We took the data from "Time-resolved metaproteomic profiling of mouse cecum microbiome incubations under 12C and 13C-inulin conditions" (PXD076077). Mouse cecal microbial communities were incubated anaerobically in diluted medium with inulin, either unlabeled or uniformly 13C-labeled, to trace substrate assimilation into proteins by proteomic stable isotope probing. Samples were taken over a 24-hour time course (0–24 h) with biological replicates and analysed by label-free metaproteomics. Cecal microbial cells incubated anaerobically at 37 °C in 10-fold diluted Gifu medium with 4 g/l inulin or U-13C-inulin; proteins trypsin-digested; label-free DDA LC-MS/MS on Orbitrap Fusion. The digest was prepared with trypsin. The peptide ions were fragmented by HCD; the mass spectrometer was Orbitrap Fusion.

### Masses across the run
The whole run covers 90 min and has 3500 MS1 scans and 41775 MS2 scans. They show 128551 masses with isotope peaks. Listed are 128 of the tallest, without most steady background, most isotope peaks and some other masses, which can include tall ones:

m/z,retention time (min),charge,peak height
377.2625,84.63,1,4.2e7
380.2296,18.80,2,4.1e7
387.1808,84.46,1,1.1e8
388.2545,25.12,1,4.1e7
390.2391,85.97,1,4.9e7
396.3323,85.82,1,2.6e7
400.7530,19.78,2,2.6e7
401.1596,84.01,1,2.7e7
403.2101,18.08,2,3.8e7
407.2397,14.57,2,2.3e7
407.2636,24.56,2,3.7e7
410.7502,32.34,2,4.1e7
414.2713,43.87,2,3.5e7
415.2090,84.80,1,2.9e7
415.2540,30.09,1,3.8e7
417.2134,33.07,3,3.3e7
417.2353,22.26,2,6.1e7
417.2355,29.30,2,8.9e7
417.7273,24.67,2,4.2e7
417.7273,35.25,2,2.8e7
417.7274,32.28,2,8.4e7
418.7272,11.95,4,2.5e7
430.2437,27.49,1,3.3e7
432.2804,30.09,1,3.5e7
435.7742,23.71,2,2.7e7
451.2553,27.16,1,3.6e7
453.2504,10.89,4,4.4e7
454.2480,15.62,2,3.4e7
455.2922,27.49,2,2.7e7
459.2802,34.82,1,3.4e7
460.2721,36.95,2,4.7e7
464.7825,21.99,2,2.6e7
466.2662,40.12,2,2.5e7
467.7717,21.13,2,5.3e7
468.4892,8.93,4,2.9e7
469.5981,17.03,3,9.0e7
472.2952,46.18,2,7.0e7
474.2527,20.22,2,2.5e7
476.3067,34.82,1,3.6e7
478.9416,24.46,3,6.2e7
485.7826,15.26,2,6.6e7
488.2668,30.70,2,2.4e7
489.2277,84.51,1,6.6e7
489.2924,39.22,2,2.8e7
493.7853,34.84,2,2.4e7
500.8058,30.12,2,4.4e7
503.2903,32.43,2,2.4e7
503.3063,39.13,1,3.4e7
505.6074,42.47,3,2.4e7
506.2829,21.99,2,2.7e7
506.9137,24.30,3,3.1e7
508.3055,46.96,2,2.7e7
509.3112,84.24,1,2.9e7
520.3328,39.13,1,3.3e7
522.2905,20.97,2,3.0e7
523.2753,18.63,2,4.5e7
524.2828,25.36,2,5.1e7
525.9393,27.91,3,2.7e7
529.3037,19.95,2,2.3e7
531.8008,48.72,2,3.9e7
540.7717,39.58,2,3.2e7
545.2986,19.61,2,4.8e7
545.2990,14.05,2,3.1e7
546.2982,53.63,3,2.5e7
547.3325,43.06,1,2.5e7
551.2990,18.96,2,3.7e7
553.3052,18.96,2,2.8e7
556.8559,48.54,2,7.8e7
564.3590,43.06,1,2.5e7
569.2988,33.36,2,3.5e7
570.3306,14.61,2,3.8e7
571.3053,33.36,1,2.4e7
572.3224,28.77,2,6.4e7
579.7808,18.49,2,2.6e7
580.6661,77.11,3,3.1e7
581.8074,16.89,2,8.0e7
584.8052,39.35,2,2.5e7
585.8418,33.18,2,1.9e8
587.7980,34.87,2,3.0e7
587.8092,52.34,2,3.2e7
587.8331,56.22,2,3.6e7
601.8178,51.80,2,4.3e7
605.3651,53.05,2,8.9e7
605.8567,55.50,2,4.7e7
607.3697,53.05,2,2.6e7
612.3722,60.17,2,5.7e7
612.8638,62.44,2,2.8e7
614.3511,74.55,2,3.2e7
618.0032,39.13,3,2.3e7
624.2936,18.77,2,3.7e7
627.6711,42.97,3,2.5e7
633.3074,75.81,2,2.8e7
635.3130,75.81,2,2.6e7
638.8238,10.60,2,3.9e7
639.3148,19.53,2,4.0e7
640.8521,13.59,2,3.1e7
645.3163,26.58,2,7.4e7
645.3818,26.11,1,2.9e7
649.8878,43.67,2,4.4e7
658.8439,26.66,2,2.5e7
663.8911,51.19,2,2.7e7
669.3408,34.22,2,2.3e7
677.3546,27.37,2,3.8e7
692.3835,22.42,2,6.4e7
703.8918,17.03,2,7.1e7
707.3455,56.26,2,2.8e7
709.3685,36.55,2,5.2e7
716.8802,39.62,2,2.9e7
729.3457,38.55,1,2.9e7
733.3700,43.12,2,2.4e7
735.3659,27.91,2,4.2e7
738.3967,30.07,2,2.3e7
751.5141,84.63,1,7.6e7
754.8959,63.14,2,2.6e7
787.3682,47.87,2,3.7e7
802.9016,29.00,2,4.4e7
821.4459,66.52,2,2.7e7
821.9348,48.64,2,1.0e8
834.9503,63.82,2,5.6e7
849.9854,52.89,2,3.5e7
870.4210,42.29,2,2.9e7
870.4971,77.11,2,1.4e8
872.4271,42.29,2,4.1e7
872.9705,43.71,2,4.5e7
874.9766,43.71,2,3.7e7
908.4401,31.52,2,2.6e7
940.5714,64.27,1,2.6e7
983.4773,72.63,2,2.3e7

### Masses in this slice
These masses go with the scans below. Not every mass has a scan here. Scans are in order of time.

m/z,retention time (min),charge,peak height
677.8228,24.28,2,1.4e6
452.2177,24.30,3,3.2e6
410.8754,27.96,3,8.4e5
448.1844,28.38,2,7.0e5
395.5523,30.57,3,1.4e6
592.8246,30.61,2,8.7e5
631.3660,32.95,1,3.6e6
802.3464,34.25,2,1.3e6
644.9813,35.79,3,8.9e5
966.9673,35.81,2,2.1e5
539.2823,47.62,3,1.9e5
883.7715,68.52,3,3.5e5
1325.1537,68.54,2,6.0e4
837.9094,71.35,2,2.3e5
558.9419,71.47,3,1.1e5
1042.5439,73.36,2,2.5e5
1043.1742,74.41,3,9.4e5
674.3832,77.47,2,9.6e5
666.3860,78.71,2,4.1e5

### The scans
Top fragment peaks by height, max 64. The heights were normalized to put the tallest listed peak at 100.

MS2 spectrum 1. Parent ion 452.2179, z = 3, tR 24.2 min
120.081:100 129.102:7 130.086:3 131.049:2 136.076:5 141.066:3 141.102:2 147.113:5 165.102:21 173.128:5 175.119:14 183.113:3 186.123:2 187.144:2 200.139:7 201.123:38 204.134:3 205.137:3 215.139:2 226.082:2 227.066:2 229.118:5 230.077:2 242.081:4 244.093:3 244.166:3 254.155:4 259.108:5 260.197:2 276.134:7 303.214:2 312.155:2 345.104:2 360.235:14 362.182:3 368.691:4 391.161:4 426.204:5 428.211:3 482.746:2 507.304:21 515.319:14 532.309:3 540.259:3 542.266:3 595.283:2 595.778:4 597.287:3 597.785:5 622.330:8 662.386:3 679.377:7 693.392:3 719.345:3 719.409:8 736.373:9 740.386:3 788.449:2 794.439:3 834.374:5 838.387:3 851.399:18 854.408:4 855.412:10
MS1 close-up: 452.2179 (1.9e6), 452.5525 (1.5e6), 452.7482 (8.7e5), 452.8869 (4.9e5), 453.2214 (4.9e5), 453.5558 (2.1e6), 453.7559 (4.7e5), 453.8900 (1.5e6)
Fragment assignments:
y1 +R 175.119
y2 +K 303.214
y3 +G 360.235
y4 +F 507.304
y4^2 254.155
y5 +D 622.330
y6 +N 736.373
y6^2 368.691
y7 +D 851.399
y7^2 426.204
y8^2 +I 482.746
y9^2 +D 540.259
b2 +FQ 276.134
b3 +D 391.161
y6-NH3 719.345
y7-NH3 834.374
y10-H2O^2 595.283
y10-NH3^2 595.778
b2-NH3 259.108
int(GK) 186.123
int(DI-CO) 201.123
int(DI) 229.118
int(DN) 230.077
int(QD) 244.093
int(DND) 345.104
immonium F 120.081
Suggested sequence: FQDIDNDFGKR
ID confidence: almost certain

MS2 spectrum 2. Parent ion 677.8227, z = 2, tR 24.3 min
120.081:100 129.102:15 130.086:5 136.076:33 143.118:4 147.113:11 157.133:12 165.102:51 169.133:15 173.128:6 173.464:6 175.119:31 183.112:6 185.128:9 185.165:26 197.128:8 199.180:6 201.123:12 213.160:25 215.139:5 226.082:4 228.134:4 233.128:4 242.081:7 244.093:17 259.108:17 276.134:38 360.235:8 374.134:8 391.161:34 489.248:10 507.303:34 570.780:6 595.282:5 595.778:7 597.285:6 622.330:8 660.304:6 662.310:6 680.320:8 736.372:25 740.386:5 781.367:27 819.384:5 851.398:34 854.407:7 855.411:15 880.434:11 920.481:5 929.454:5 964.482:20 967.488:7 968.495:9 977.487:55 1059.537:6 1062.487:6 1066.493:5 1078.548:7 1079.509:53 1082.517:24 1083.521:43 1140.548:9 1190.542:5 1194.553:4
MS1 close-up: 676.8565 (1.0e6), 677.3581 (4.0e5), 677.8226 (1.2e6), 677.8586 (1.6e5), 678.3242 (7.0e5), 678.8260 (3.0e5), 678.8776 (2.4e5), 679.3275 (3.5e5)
The same neutral mass as scan 1, at another charge and at about the same time. Recurring here: scan 1's b2, b3, y1, y3, y4, y5, y6 and y7.
Fragment assignments:
y1 +R 175.119
y3 +GK 360.235
y4 +F 507.303
y5 +D 622.330
y6 +N 736.372
y7 +D 851.398
y8 +I 964.482
y9 +D 1079.509
b2 +FQ 276.134
b3 +D 391.161
y9-NH3 1062.487
y10-NH3 1190.542
y10-H2O^2 595.282
y10-NH3^2 595.778
b2-NH3 259.108
b3-NH3 374.134
int(QD) 244.093
immonium F 120.081
Suggested sequence: FQDIDNDFGKR
ID confidence: almost certain
Apparently also in the isolation window: VLYPVTSSETTR/2 at m/z 676.86, with b2 213.160, y6 680.320, y7 781.367, y8 880.434, y9 977.487, y10 1140.548

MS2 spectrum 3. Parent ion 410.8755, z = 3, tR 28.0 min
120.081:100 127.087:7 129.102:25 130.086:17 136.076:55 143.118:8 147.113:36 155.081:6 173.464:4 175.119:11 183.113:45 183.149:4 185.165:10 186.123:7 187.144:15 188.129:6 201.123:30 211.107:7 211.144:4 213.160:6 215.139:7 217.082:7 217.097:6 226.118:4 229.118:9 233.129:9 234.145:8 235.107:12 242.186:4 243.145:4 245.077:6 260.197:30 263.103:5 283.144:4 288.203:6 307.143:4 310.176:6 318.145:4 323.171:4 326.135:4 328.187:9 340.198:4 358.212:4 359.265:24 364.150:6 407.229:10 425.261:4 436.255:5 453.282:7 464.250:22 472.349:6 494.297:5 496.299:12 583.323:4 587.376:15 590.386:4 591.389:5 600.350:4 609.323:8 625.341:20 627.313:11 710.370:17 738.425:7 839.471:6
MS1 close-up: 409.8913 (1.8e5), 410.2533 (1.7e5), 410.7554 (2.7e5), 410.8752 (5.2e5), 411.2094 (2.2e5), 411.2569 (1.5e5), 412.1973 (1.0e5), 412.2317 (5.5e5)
Fragment assignments:
y1 +R 175.119
y2 +I 288.203
y3 +H 425.261
y4 +A 496.299
y5 +E 625.341
y6 +I 738.425
y7 +T 839.471
b2 +FD 263.103
a2 235.107
a3 364.150
immonium F 120.081
Suggested sequence: FDETIEAHIR
ID confidence: almost certain

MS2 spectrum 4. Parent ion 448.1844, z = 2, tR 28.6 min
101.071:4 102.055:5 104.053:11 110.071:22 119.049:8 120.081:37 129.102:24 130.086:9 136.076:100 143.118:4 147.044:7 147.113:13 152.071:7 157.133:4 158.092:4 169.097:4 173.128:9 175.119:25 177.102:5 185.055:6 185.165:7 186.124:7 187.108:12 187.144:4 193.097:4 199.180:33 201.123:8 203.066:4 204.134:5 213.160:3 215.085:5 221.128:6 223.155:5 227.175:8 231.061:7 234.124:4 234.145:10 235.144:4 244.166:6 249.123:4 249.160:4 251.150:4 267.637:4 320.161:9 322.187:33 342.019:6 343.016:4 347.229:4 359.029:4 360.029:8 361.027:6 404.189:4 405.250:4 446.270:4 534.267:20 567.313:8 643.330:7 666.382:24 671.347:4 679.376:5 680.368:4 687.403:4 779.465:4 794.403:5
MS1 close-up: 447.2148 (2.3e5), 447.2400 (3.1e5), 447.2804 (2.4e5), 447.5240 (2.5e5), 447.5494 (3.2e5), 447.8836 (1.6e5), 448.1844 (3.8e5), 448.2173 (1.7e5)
Fragment assignments:
y1 +R 175.119
y2 +F 322.187
y4 +PD 534.267
y4^2 267.637
b2 +DD 231.061
y1-NH3 158.092
a2 203.066
immonium M 104.053
immonium F 120.081
Suggested sequence: DDMPDFR
ID confidence: less likely

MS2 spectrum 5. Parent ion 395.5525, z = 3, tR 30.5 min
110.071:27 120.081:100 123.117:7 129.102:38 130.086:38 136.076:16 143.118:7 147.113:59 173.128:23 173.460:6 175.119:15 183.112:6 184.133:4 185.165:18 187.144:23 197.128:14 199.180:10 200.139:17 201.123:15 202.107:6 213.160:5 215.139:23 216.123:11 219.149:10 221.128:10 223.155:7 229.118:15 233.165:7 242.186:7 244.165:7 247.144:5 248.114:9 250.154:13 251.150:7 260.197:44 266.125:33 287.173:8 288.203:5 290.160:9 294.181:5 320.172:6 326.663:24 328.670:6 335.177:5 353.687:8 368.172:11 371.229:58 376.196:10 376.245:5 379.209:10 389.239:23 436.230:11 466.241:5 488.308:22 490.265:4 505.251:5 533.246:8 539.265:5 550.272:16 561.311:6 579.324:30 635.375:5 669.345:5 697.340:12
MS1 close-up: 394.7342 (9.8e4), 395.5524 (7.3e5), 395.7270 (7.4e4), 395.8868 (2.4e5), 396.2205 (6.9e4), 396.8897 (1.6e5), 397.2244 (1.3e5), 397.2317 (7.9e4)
Fragment assignments:
y1 +K 147.113
y2 +I 260.197
y3 +E 389.239
y4 +V 488.308
y5 +F 635.375
b3 +GAH 266.125
b4 +I 379.209
b5 +G 436.230
b6 +N 550.272
b7 +F 697.340
y1-H2O 129.102
y1-NH3 130.086
y2-H2O 242.186
y3-H2O 371.229
b3-H2O 248.114
b6-NH3 533.246
a7 669.345
int(VE-CO) 201.123
int(FV-CO) 219.149
int(HI-CO) 223.155
int(VE) 229.118
int(FV) 247.144
int(HI) 251.150
immonium H 110.071
immonium F 120.081
Suggested sequence: GAHIGNFVEIK
ID confidence: almost certain

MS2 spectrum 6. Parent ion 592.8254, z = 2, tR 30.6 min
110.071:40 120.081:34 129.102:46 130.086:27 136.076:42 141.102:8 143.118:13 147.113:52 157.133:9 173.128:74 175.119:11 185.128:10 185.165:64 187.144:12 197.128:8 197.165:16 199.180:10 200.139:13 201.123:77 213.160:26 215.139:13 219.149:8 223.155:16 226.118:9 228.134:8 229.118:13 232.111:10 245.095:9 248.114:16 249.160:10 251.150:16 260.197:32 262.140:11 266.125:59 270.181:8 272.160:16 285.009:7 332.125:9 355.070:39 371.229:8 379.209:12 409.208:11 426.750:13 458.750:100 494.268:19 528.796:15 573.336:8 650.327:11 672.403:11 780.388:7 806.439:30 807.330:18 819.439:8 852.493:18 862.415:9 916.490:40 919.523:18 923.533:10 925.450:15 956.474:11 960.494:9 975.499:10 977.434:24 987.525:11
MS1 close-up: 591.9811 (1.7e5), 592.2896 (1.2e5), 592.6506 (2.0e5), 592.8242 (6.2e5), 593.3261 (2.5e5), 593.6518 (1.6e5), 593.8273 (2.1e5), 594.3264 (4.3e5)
The same neutral mass as scan 5, in a different charge state and at about the same time. Shared peaks include scan 5's b3, b4, y1 and y2.
Fragment assignments:
y1 +K 147.113
y2 +I 260.197
y7 806.439
y8 +I 919.523
y9^2 +H 528.796
b3 +GAH 266.125
b4 +I 379.209
b9 925.450
y1-H2O 129.102
y1-NH3 130.086
y3-H2O 371.229
b3-H2O 248.114
immonium H 110.071
immonium F 120.081
Suggested sequence: GAHIGNFVEIK
ID confidence: almost certain

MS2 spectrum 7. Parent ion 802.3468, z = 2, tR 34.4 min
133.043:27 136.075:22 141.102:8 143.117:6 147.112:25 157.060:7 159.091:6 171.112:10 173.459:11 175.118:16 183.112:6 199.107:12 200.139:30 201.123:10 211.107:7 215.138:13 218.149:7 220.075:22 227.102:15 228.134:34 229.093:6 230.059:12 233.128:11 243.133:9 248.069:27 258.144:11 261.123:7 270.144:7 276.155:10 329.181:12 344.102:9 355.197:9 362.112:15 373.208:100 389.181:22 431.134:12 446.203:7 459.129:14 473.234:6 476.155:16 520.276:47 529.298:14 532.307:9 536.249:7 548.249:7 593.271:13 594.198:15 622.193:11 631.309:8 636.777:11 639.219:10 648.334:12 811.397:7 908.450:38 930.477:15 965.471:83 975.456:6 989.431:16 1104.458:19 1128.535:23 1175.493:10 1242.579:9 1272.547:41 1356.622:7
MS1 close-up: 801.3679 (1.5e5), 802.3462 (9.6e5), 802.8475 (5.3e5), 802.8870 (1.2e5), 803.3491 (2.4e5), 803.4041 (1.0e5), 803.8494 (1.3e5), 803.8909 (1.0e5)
Fragment assignments:
y1 +K 147.112
y2 +E 276.155
y3 +P 373.208
y4 +F 520.276
y5 +Q 648.334
y6 +Y 811.397
y7 +P 908.450
y8 +G 965.471
y9 +Y 1128.535
y10 +N 1242.579
y11 +N 1356.622
b2 +C[Carbamidomethyl]S 248.069
b3 +N 362.112
b4 +N 476.155
b5 +Y 639.219
y2-H2O 258.144
y3-H2O 355.197
y5-NH3 631.309
b2-H2O 230.059
b3-H2O 344.102
b4-NH3 459.129
b5-NH3 622.193
a1 133.043
a2 220.075
int(PE-CO) 199.107
int(PE) 227.102
int(NN) 229.093
int(PY-CO) 233.128
int(PY) 261.123
int(PYQ) 389.181
int(GPYQ) 446.203
int(PYQF) 536.249
immonium Y 136.075
Suggested sequence: C[Carbamidomethyl]SNNYGPYQFPEK
ID confidence: almost certain

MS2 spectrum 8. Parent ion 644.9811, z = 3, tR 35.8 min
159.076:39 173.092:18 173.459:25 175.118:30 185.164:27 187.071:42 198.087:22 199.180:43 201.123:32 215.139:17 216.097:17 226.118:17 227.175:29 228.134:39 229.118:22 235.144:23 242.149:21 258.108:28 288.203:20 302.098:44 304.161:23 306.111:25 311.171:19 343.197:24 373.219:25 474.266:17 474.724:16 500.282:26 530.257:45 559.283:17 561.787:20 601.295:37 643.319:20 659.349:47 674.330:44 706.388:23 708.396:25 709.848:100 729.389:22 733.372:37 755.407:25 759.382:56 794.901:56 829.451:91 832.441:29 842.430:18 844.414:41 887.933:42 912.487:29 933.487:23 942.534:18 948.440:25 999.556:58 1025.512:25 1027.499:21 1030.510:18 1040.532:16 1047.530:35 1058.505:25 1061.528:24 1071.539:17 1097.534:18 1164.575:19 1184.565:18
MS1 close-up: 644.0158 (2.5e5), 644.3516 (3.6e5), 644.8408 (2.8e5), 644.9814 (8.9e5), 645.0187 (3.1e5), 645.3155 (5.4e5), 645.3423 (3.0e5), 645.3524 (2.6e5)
Fragment assignments:
y1 +R 175.118
y2 +E 304.161
y4 +PE 530.257
y5 +A 601.295
y6 +K 729.389
y7 +D 844.414
y9 +NI 1071.539
y11^2 +FE 674.330
y12^2 +A 709.848
y13^2 +V 759.382
y14^2 +A 794.901
y16^2 +GE 887.933
b2 +GT 159.076
b3 +G 216.097
b3-H2O 198.087
int(AVA) 242.149
int(GEA) 258.108
Suggested sequence: GTGEAVAFENIDKAPEER
ID confidence: almost certain

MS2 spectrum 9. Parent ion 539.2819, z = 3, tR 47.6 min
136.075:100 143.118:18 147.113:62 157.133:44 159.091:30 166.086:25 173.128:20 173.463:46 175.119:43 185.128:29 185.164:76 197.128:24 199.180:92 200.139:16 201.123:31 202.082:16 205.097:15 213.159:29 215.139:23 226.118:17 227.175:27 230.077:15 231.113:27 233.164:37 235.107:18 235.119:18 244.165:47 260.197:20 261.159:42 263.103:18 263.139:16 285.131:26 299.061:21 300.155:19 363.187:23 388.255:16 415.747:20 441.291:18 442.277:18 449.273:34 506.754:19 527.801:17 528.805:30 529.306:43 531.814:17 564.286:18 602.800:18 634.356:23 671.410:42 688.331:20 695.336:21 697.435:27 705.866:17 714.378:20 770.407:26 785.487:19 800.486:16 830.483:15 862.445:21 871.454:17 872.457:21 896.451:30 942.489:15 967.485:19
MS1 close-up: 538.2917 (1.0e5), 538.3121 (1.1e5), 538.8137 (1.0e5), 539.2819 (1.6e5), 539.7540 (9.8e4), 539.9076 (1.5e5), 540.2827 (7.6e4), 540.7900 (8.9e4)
Fragment assignments:
y1 +K 147.113
y3 +SE 363.187
y6 +THI 714.378
y8 +DL 942.489
y10^2 +GQ 564.286
y12^2 +FD 695.336
b2 +II 227.175
a2 199.180
Suggested sequence: IIFDGQDLTHISEK
ID confidence: more likely than not

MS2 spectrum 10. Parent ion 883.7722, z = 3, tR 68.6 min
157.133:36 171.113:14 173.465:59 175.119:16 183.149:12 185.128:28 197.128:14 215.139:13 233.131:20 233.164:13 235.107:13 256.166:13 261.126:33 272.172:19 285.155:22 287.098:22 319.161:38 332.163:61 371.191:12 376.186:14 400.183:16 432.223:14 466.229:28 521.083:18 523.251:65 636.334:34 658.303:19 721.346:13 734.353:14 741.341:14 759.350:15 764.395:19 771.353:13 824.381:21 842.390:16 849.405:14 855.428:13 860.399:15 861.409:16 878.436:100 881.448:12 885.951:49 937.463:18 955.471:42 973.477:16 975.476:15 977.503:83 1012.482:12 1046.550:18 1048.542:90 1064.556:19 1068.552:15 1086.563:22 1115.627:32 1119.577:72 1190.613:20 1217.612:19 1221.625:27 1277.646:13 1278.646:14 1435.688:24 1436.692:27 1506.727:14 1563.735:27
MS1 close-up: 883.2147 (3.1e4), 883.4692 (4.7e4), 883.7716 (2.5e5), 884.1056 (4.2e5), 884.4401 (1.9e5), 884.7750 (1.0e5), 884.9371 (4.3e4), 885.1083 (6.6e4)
Fragment assignments:
y3 +GDK 319.161
y4 +F 466.229
y5 +G 523.251
y6 +L 636.334
y7 +Q 764.395
y8 +N 878.436
y9 +V 977.503
y10 +A 1048.542
y11 +A 1119.577
y12 +A 1190.613
y13 +S 1277.646
y16 +GGD 1506.727
y17 +G 1563.735
b2 +AL 185.128
b3 +A 256.166
b4 +D 371.191
b7 +TDA 658.303
b8 +T 759.350
b9 +T 860.399
b10 +I 973.477
b11 +I 1086.563
y8-NH3 861.409
y20-NH3^2 937.463
b8-H2O 741.341
b9-H2O 842.390
b10-H2O 955.471
b11-H2O 1068.552
a2 157.133
int(IG) 171.113
int(TI-H2O) 197.128
int(TI) 215.139
int(AVN) 285.155
int(GGGD) 287.098
y13 iso1 1278.646
Suggested sequence: ALADTDATTIIGGGDSAAAVNQLGFGDK
ID confidence: almost certain

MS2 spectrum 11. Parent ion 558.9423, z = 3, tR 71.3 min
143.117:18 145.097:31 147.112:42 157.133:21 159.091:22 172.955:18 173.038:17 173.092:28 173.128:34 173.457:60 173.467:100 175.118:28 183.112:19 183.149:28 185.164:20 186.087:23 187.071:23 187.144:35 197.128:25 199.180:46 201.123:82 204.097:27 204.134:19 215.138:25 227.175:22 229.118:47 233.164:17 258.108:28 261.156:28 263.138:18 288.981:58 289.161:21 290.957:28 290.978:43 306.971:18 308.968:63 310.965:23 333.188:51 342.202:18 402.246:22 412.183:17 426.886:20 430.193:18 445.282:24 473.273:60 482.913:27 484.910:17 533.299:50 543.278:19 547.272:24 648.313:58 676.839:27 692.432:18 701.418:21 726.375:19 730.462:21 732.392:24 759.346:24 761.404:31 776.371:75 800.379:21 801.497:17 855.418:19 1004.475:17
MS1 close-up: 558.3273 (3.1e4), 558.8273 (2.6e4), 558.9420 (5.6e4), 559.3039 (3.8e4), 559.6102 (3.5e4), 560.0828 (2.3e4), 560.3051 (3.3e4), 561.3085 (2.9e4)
Fragment assignments:
y1 +R 175.118
y2 +N 289.161
y3 +L 402.246
y5 +DM 648.313
y6 +Q 776.371
y8 +EV 1004.475
b2 +TA 173.092
b5 +EGA 430.193
b6 +L 543.278
b8 +QE 800.379
y6-NH3 759.346
b5-H2O 412.183
a2 145.097
Suggested sequence: TAEGALQEVQDMLNR
ID confidence: almost certain

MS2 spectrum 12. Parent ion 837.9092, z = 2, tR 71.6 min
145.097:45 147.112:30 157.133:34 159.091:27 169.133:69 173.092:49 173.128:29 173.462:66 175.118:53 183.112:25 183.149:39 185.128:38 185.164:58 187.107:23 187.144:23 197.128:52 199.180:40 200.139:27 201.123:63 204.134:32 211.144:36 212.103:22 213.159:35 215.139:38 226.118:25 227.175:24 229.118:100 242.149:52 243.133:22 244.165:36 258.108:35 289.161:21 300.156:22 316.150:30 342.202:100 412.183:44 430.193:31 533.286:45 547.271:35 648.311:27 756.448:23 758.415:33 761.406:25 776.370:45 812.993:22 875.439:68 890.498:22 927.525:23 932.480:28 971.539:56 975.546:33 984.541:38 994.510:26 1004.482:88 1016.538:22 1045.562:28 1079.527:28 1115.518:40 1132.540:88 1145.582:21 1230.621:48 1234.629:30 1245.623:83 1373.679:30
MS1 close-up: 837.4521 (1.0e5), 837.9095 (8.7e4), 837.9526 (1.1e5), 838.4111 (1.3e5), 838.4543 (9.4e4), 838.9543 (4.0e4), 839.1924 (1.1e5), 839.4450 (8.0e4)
Same neutral mass as scan 11, in a different charge state and at about the same time. The peaks in common include that scan's b2, b5, y1, y2, y5, y6 and y8.
Fragment assignments:
y1 +R 175.118
y2 +N 289.161
y4 +ML 533.286
y5 +D 648.311
y6 +Q 776.370
y7 +V 875.439
y8 +E 1004.482
y9 +Q 1132.540
y10 +L 1245.623
y12 +GA 1373.679
b2 +TA 173.092
b5 +EGA 430.193
y9-NH3 1115.518
b5-H2O 412.183
a2 145.097
int(GAL) 242.149
int(AEG) 258.108
Suggested sequence: TAEGALQEVQDMLNR
ID confidence: almost certain

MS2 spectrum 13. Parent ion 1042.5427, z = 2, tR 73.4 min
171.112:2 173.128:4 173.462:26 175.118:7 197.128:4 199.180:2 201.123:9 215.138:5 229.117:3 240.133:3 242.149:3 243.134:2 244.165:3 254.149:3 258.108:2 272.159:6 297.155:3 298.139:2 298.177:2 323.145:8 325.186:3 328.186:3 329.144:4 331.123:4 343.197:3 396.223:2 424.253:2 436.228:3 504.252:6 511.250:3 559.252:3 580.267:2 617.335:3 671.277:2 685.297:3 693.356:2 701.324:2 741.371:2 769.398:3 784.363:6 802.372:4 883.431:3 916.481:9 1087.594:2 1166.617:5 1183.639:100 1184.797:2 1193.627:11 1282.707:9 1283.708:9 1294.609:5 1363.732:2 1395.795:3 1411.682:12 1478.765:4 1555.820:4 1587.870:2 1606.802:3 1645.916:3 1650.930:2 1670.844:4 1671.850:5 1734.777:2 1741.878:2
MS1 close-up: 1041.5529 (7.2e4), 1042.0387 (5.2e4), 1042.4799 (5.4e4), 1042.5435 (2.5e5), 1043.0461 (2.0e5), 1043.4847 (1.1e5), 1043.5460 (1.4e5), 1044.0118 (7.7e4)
Fragment assignments:
y1 +R 175.118
y5 504.252
y6 +I 617.335
y9 +GEI 916.481
y12 +PGI 1183.639
y13 +V 1282.707
y14 +L 1395.795
y15 +C[Carbamidomethyl] 1555.820
y16 +D 1670.844
y17 +A 1741.878
b2 +TV 201.123
b3 +A 272.159
b4 +A 343.197
b8 802.372
y12-NH3 1166.617
b3-H2O 254.149
b4-H2O 325.186
b5-H2O 396.223
b6-H2O 511.250
b7-H2O 671.277
b8-H2O 784.363
b9-H2O 883.431
a2 173.128
a3 244.165
int(VA) 171.112
int(VP) 197.128
int(EI-CO) 215.138
int(VAA) 242.149
int(EI) 243.134
int(AAD) 258.108
int(AAAD) 329.144
y13 iso1 1283.708
y16 iso1 1671.850
Suggested sequence: TVAAADC[Carbamidomethyl]LVPGIGEIIGGSQR
ID confidence: almost certain

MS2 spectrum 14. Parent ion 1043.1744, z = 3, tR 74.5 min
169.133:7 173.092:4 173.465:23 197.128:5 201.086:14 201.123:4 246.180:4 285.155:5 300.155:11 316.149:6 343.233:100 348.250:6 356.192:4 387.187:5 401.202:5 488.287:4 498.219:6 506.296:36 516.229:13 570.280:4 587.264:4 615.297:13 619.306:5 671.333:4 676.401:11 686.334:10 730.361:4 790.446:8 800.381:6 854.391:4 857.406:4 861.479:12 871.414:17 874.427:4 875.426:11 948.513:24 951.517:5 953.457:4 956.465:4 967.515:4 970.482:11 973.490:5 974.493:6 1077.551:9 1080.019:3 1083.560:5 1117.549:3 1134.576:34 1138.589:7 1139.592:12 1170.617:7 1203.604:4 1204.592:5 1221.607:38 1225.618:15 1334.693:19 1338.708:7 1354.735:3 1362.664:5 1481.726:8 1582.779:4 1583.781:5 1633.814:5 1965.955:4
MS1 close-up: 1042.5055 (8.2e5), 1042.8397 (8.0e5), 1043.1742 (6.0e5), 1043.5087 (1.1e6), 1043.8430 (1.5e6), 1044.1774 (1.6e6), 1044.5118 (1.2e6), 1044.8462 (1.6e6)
Fragment assignments:
y2 +VK 246.180
y3 +P 343.233
y4 +Y 506.296
y6 +GL 676.401
y7 +N 790.446
y8 +A 861.479
y9 +S 948.513
y10 +E 1077.551
y11 +G 1134.576
y12 +S 1221.607
y13 +L 1334.693
y14 +M[Oxidation] 1481.726
y15 +T 1582.779
y27^2 1362.664
b2 +AE 201.086
b3 +V 300.155
b4 +T 401.202
b5 +D 516.229
b6 +V 615.297
b7 +A 686.334
b8 +N 800.381
b9 +A 871.414
b10 +V 970.482
b11 +L 1083.560
y4-H2O 488.287
y11-NH3 1117.549
y12-H2O 1203.604
y12-NH3 1204.592
b5-H2O 498.219
b9-NH3 854.391
b10-NH3 953.457
a2 173.092
int(PV-CO) 169.133
int(PV) 197.128
int(VT) 201.123
int(VAN) 285.155
int(VTD) 316.149
int(VANA) 356.192
int(TDVA) 387.187
y15 iso1 1583.781
Suggested sequence: AEVTDVANAVLDGTDATM[Oxidation]LSGESANGLYPVK via the M+3 peak
ID confidence: almost certain

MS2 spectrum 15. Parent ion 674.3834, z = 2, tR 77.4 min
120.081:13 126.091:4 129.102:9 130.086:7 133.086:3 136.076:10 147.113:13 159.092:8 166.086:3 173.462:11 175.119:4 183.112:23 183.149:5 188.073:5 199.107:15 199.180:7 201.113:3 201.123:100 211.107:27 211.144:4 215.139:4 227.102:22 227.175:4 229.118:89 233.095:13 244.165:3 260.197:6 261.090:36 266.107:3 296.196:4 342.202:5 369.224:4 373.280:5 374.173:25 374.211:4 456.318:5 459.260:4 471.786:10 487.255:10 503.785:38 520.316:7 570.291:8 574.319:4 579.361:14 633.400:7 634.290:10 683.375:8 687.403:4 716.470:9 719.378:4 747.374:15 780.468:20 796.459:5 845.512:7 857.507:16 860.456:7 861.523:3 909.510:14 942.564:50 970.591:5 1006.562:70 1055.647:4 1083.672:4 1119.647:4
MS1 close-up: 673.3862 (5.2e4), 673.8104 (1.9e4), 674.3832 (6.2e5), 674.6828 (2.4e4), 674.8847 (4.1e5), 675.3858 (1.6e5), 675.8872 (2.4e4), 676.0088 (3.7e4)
Fragment assignments:
y1 +K 147.113
y2 +L 260.197
y3 +L 373.280
y4 +M[Oxidation] 520.316
y5 +L 633.400
y6 +F 780.468
y7 +E 909.510
y8 +P 1006.562
y8^2 503.785
y9 +I 1119.647
b2 +EV 229.118
b3 +I 342.202
y1-H2O 129.102
y1-NH3 130.086
y4-CH4SO 456.318
y6-CH4SO 716.470
y7-CH4SO 845.512
y8-CH4SO 942.564
y8-CH4SO^2 471.786
y9-CH4SO 1055.647
b2-H2O 211.107
a2 201.123
int(IP-CO) 183.149
int(PE-CO) 199.107
int(LL-CO) 199.180
int(IP) 211.144
int(PE) 227.102
int(LL) 227.175
int(PEF) 374.173
int(LM[Oxidation]L) 374.211
int(IPEF) 487.255
int(PEFLM[Oxidation]) 634.290
int(PEFLM[Oxidation]L) 747.374
immonium F 120.081
Suggested sequence: EVIPEFLM[Oxidation]LLK
ID confidence: almost certain

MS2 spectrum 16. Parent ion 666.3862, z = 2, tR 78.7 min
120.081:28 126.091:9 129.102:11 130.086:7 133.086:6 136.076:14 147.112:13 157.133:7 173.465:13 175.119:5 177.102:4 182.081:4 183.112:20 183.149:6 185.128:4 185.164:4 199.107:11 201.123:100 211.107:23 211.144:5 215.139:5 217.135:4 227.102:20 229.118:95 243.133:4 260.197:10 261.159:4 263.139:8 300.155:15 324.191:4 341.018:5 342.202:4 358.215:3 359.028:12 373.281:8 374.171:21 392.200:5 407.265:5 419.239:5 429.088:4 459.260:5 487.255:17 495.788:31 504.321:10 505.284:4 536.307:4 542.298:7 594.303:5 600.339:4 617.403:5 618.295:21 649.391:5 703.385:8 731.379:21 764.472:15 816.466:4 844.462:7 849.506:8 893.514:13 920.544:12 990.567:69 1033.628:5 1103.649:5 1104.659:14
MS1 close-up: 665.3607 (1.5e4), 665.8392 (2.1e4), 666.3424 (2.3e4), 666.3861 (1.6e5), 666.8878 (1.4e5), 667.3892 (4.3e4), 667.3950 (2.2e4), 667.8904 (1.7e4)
Compared with scan 15, the neutral mass is about 15.99 Da lighter. Recurring here: that scan's b2, b3, y1, y2 and y3. Moved by the same mass: that scan's y4 to 504.321, y5 to 617.403, y6 to 764.472, y7 to 893.514, y8 to 990.567.
Fragment assignments:
y1 +K 147.112
y2 +L 260.197
y3 +L 373.281
y4 +M 504.321
y5 +L 617.403
y6 +F 764.472
y7 +E 893.514
y8 +P 990.567
y8^2 495.788
y9 +I 1103.649
b2 +EV 229.118
b3 +I 342.202
y1-H2O 129.102
y1-NH3 130.086
b2-H2O 211.107
b3-H2O 324.191
a2 201.123
int(IP-CO) 183.149
int(PE-CO) 199.107
int(IP) 211.144
int(PE) 227.102
int(FL) 261.159
int(LML) 358.215
int(PEF) 374.171
int(FLM) 392.200
int(IPEF) 487.255
int(FLML) 505.284
int(PEFLM) 618.295
int(PEFLML) 731.379
immonium F 120.081
Suggested sequence: EVIPEFLMLLK
ID confidence: almost certain

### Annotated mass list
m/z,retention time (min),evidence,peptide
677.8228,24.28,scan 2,FQDIDNDFGKR
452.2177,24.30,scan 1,FQDIDNDFGKR
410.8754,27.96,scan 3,FDETIEAHIR
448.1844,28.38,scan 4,DDMPDFR (only a guess)
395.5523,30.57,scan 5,GAHIGNFVEIK
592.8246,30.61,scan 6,GAHIGNFVEIK
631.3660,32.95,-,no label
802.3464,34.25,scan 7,C[Carbamidomethyl]SNNYGPYQFPEK
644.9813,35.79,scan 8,GTGEAVAFENIDKAPEER
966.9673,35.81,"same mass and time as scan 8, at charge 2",GTGEAVAFENIDKAPEER
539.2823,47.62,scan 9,IIFDGQDLTHISEK (uncertain)
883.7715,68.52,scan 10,ALADTDATTIIGGGDSAAAVNQLGFGDK
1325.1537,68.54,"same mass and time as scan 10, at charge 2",ALADTDATTIIGGGDSAAAVNQLGFGDK
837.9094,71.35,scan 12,TAEGALQEVQDMLNR
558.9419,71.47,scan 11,TAEGALQEVQDMLNR
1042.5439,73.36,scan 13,TVAAADC[Carbamidomethyl]LVPGIGEIIGGSQR
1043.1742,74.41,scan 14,AEVTDVANAVLDGTDATM[Oxidation]LSGESANGLYPVK via the M+3 peak
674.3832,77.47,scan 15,EVIPEFLM[Oxidation]LLK
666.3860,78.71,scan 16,EVIPEFLMLLK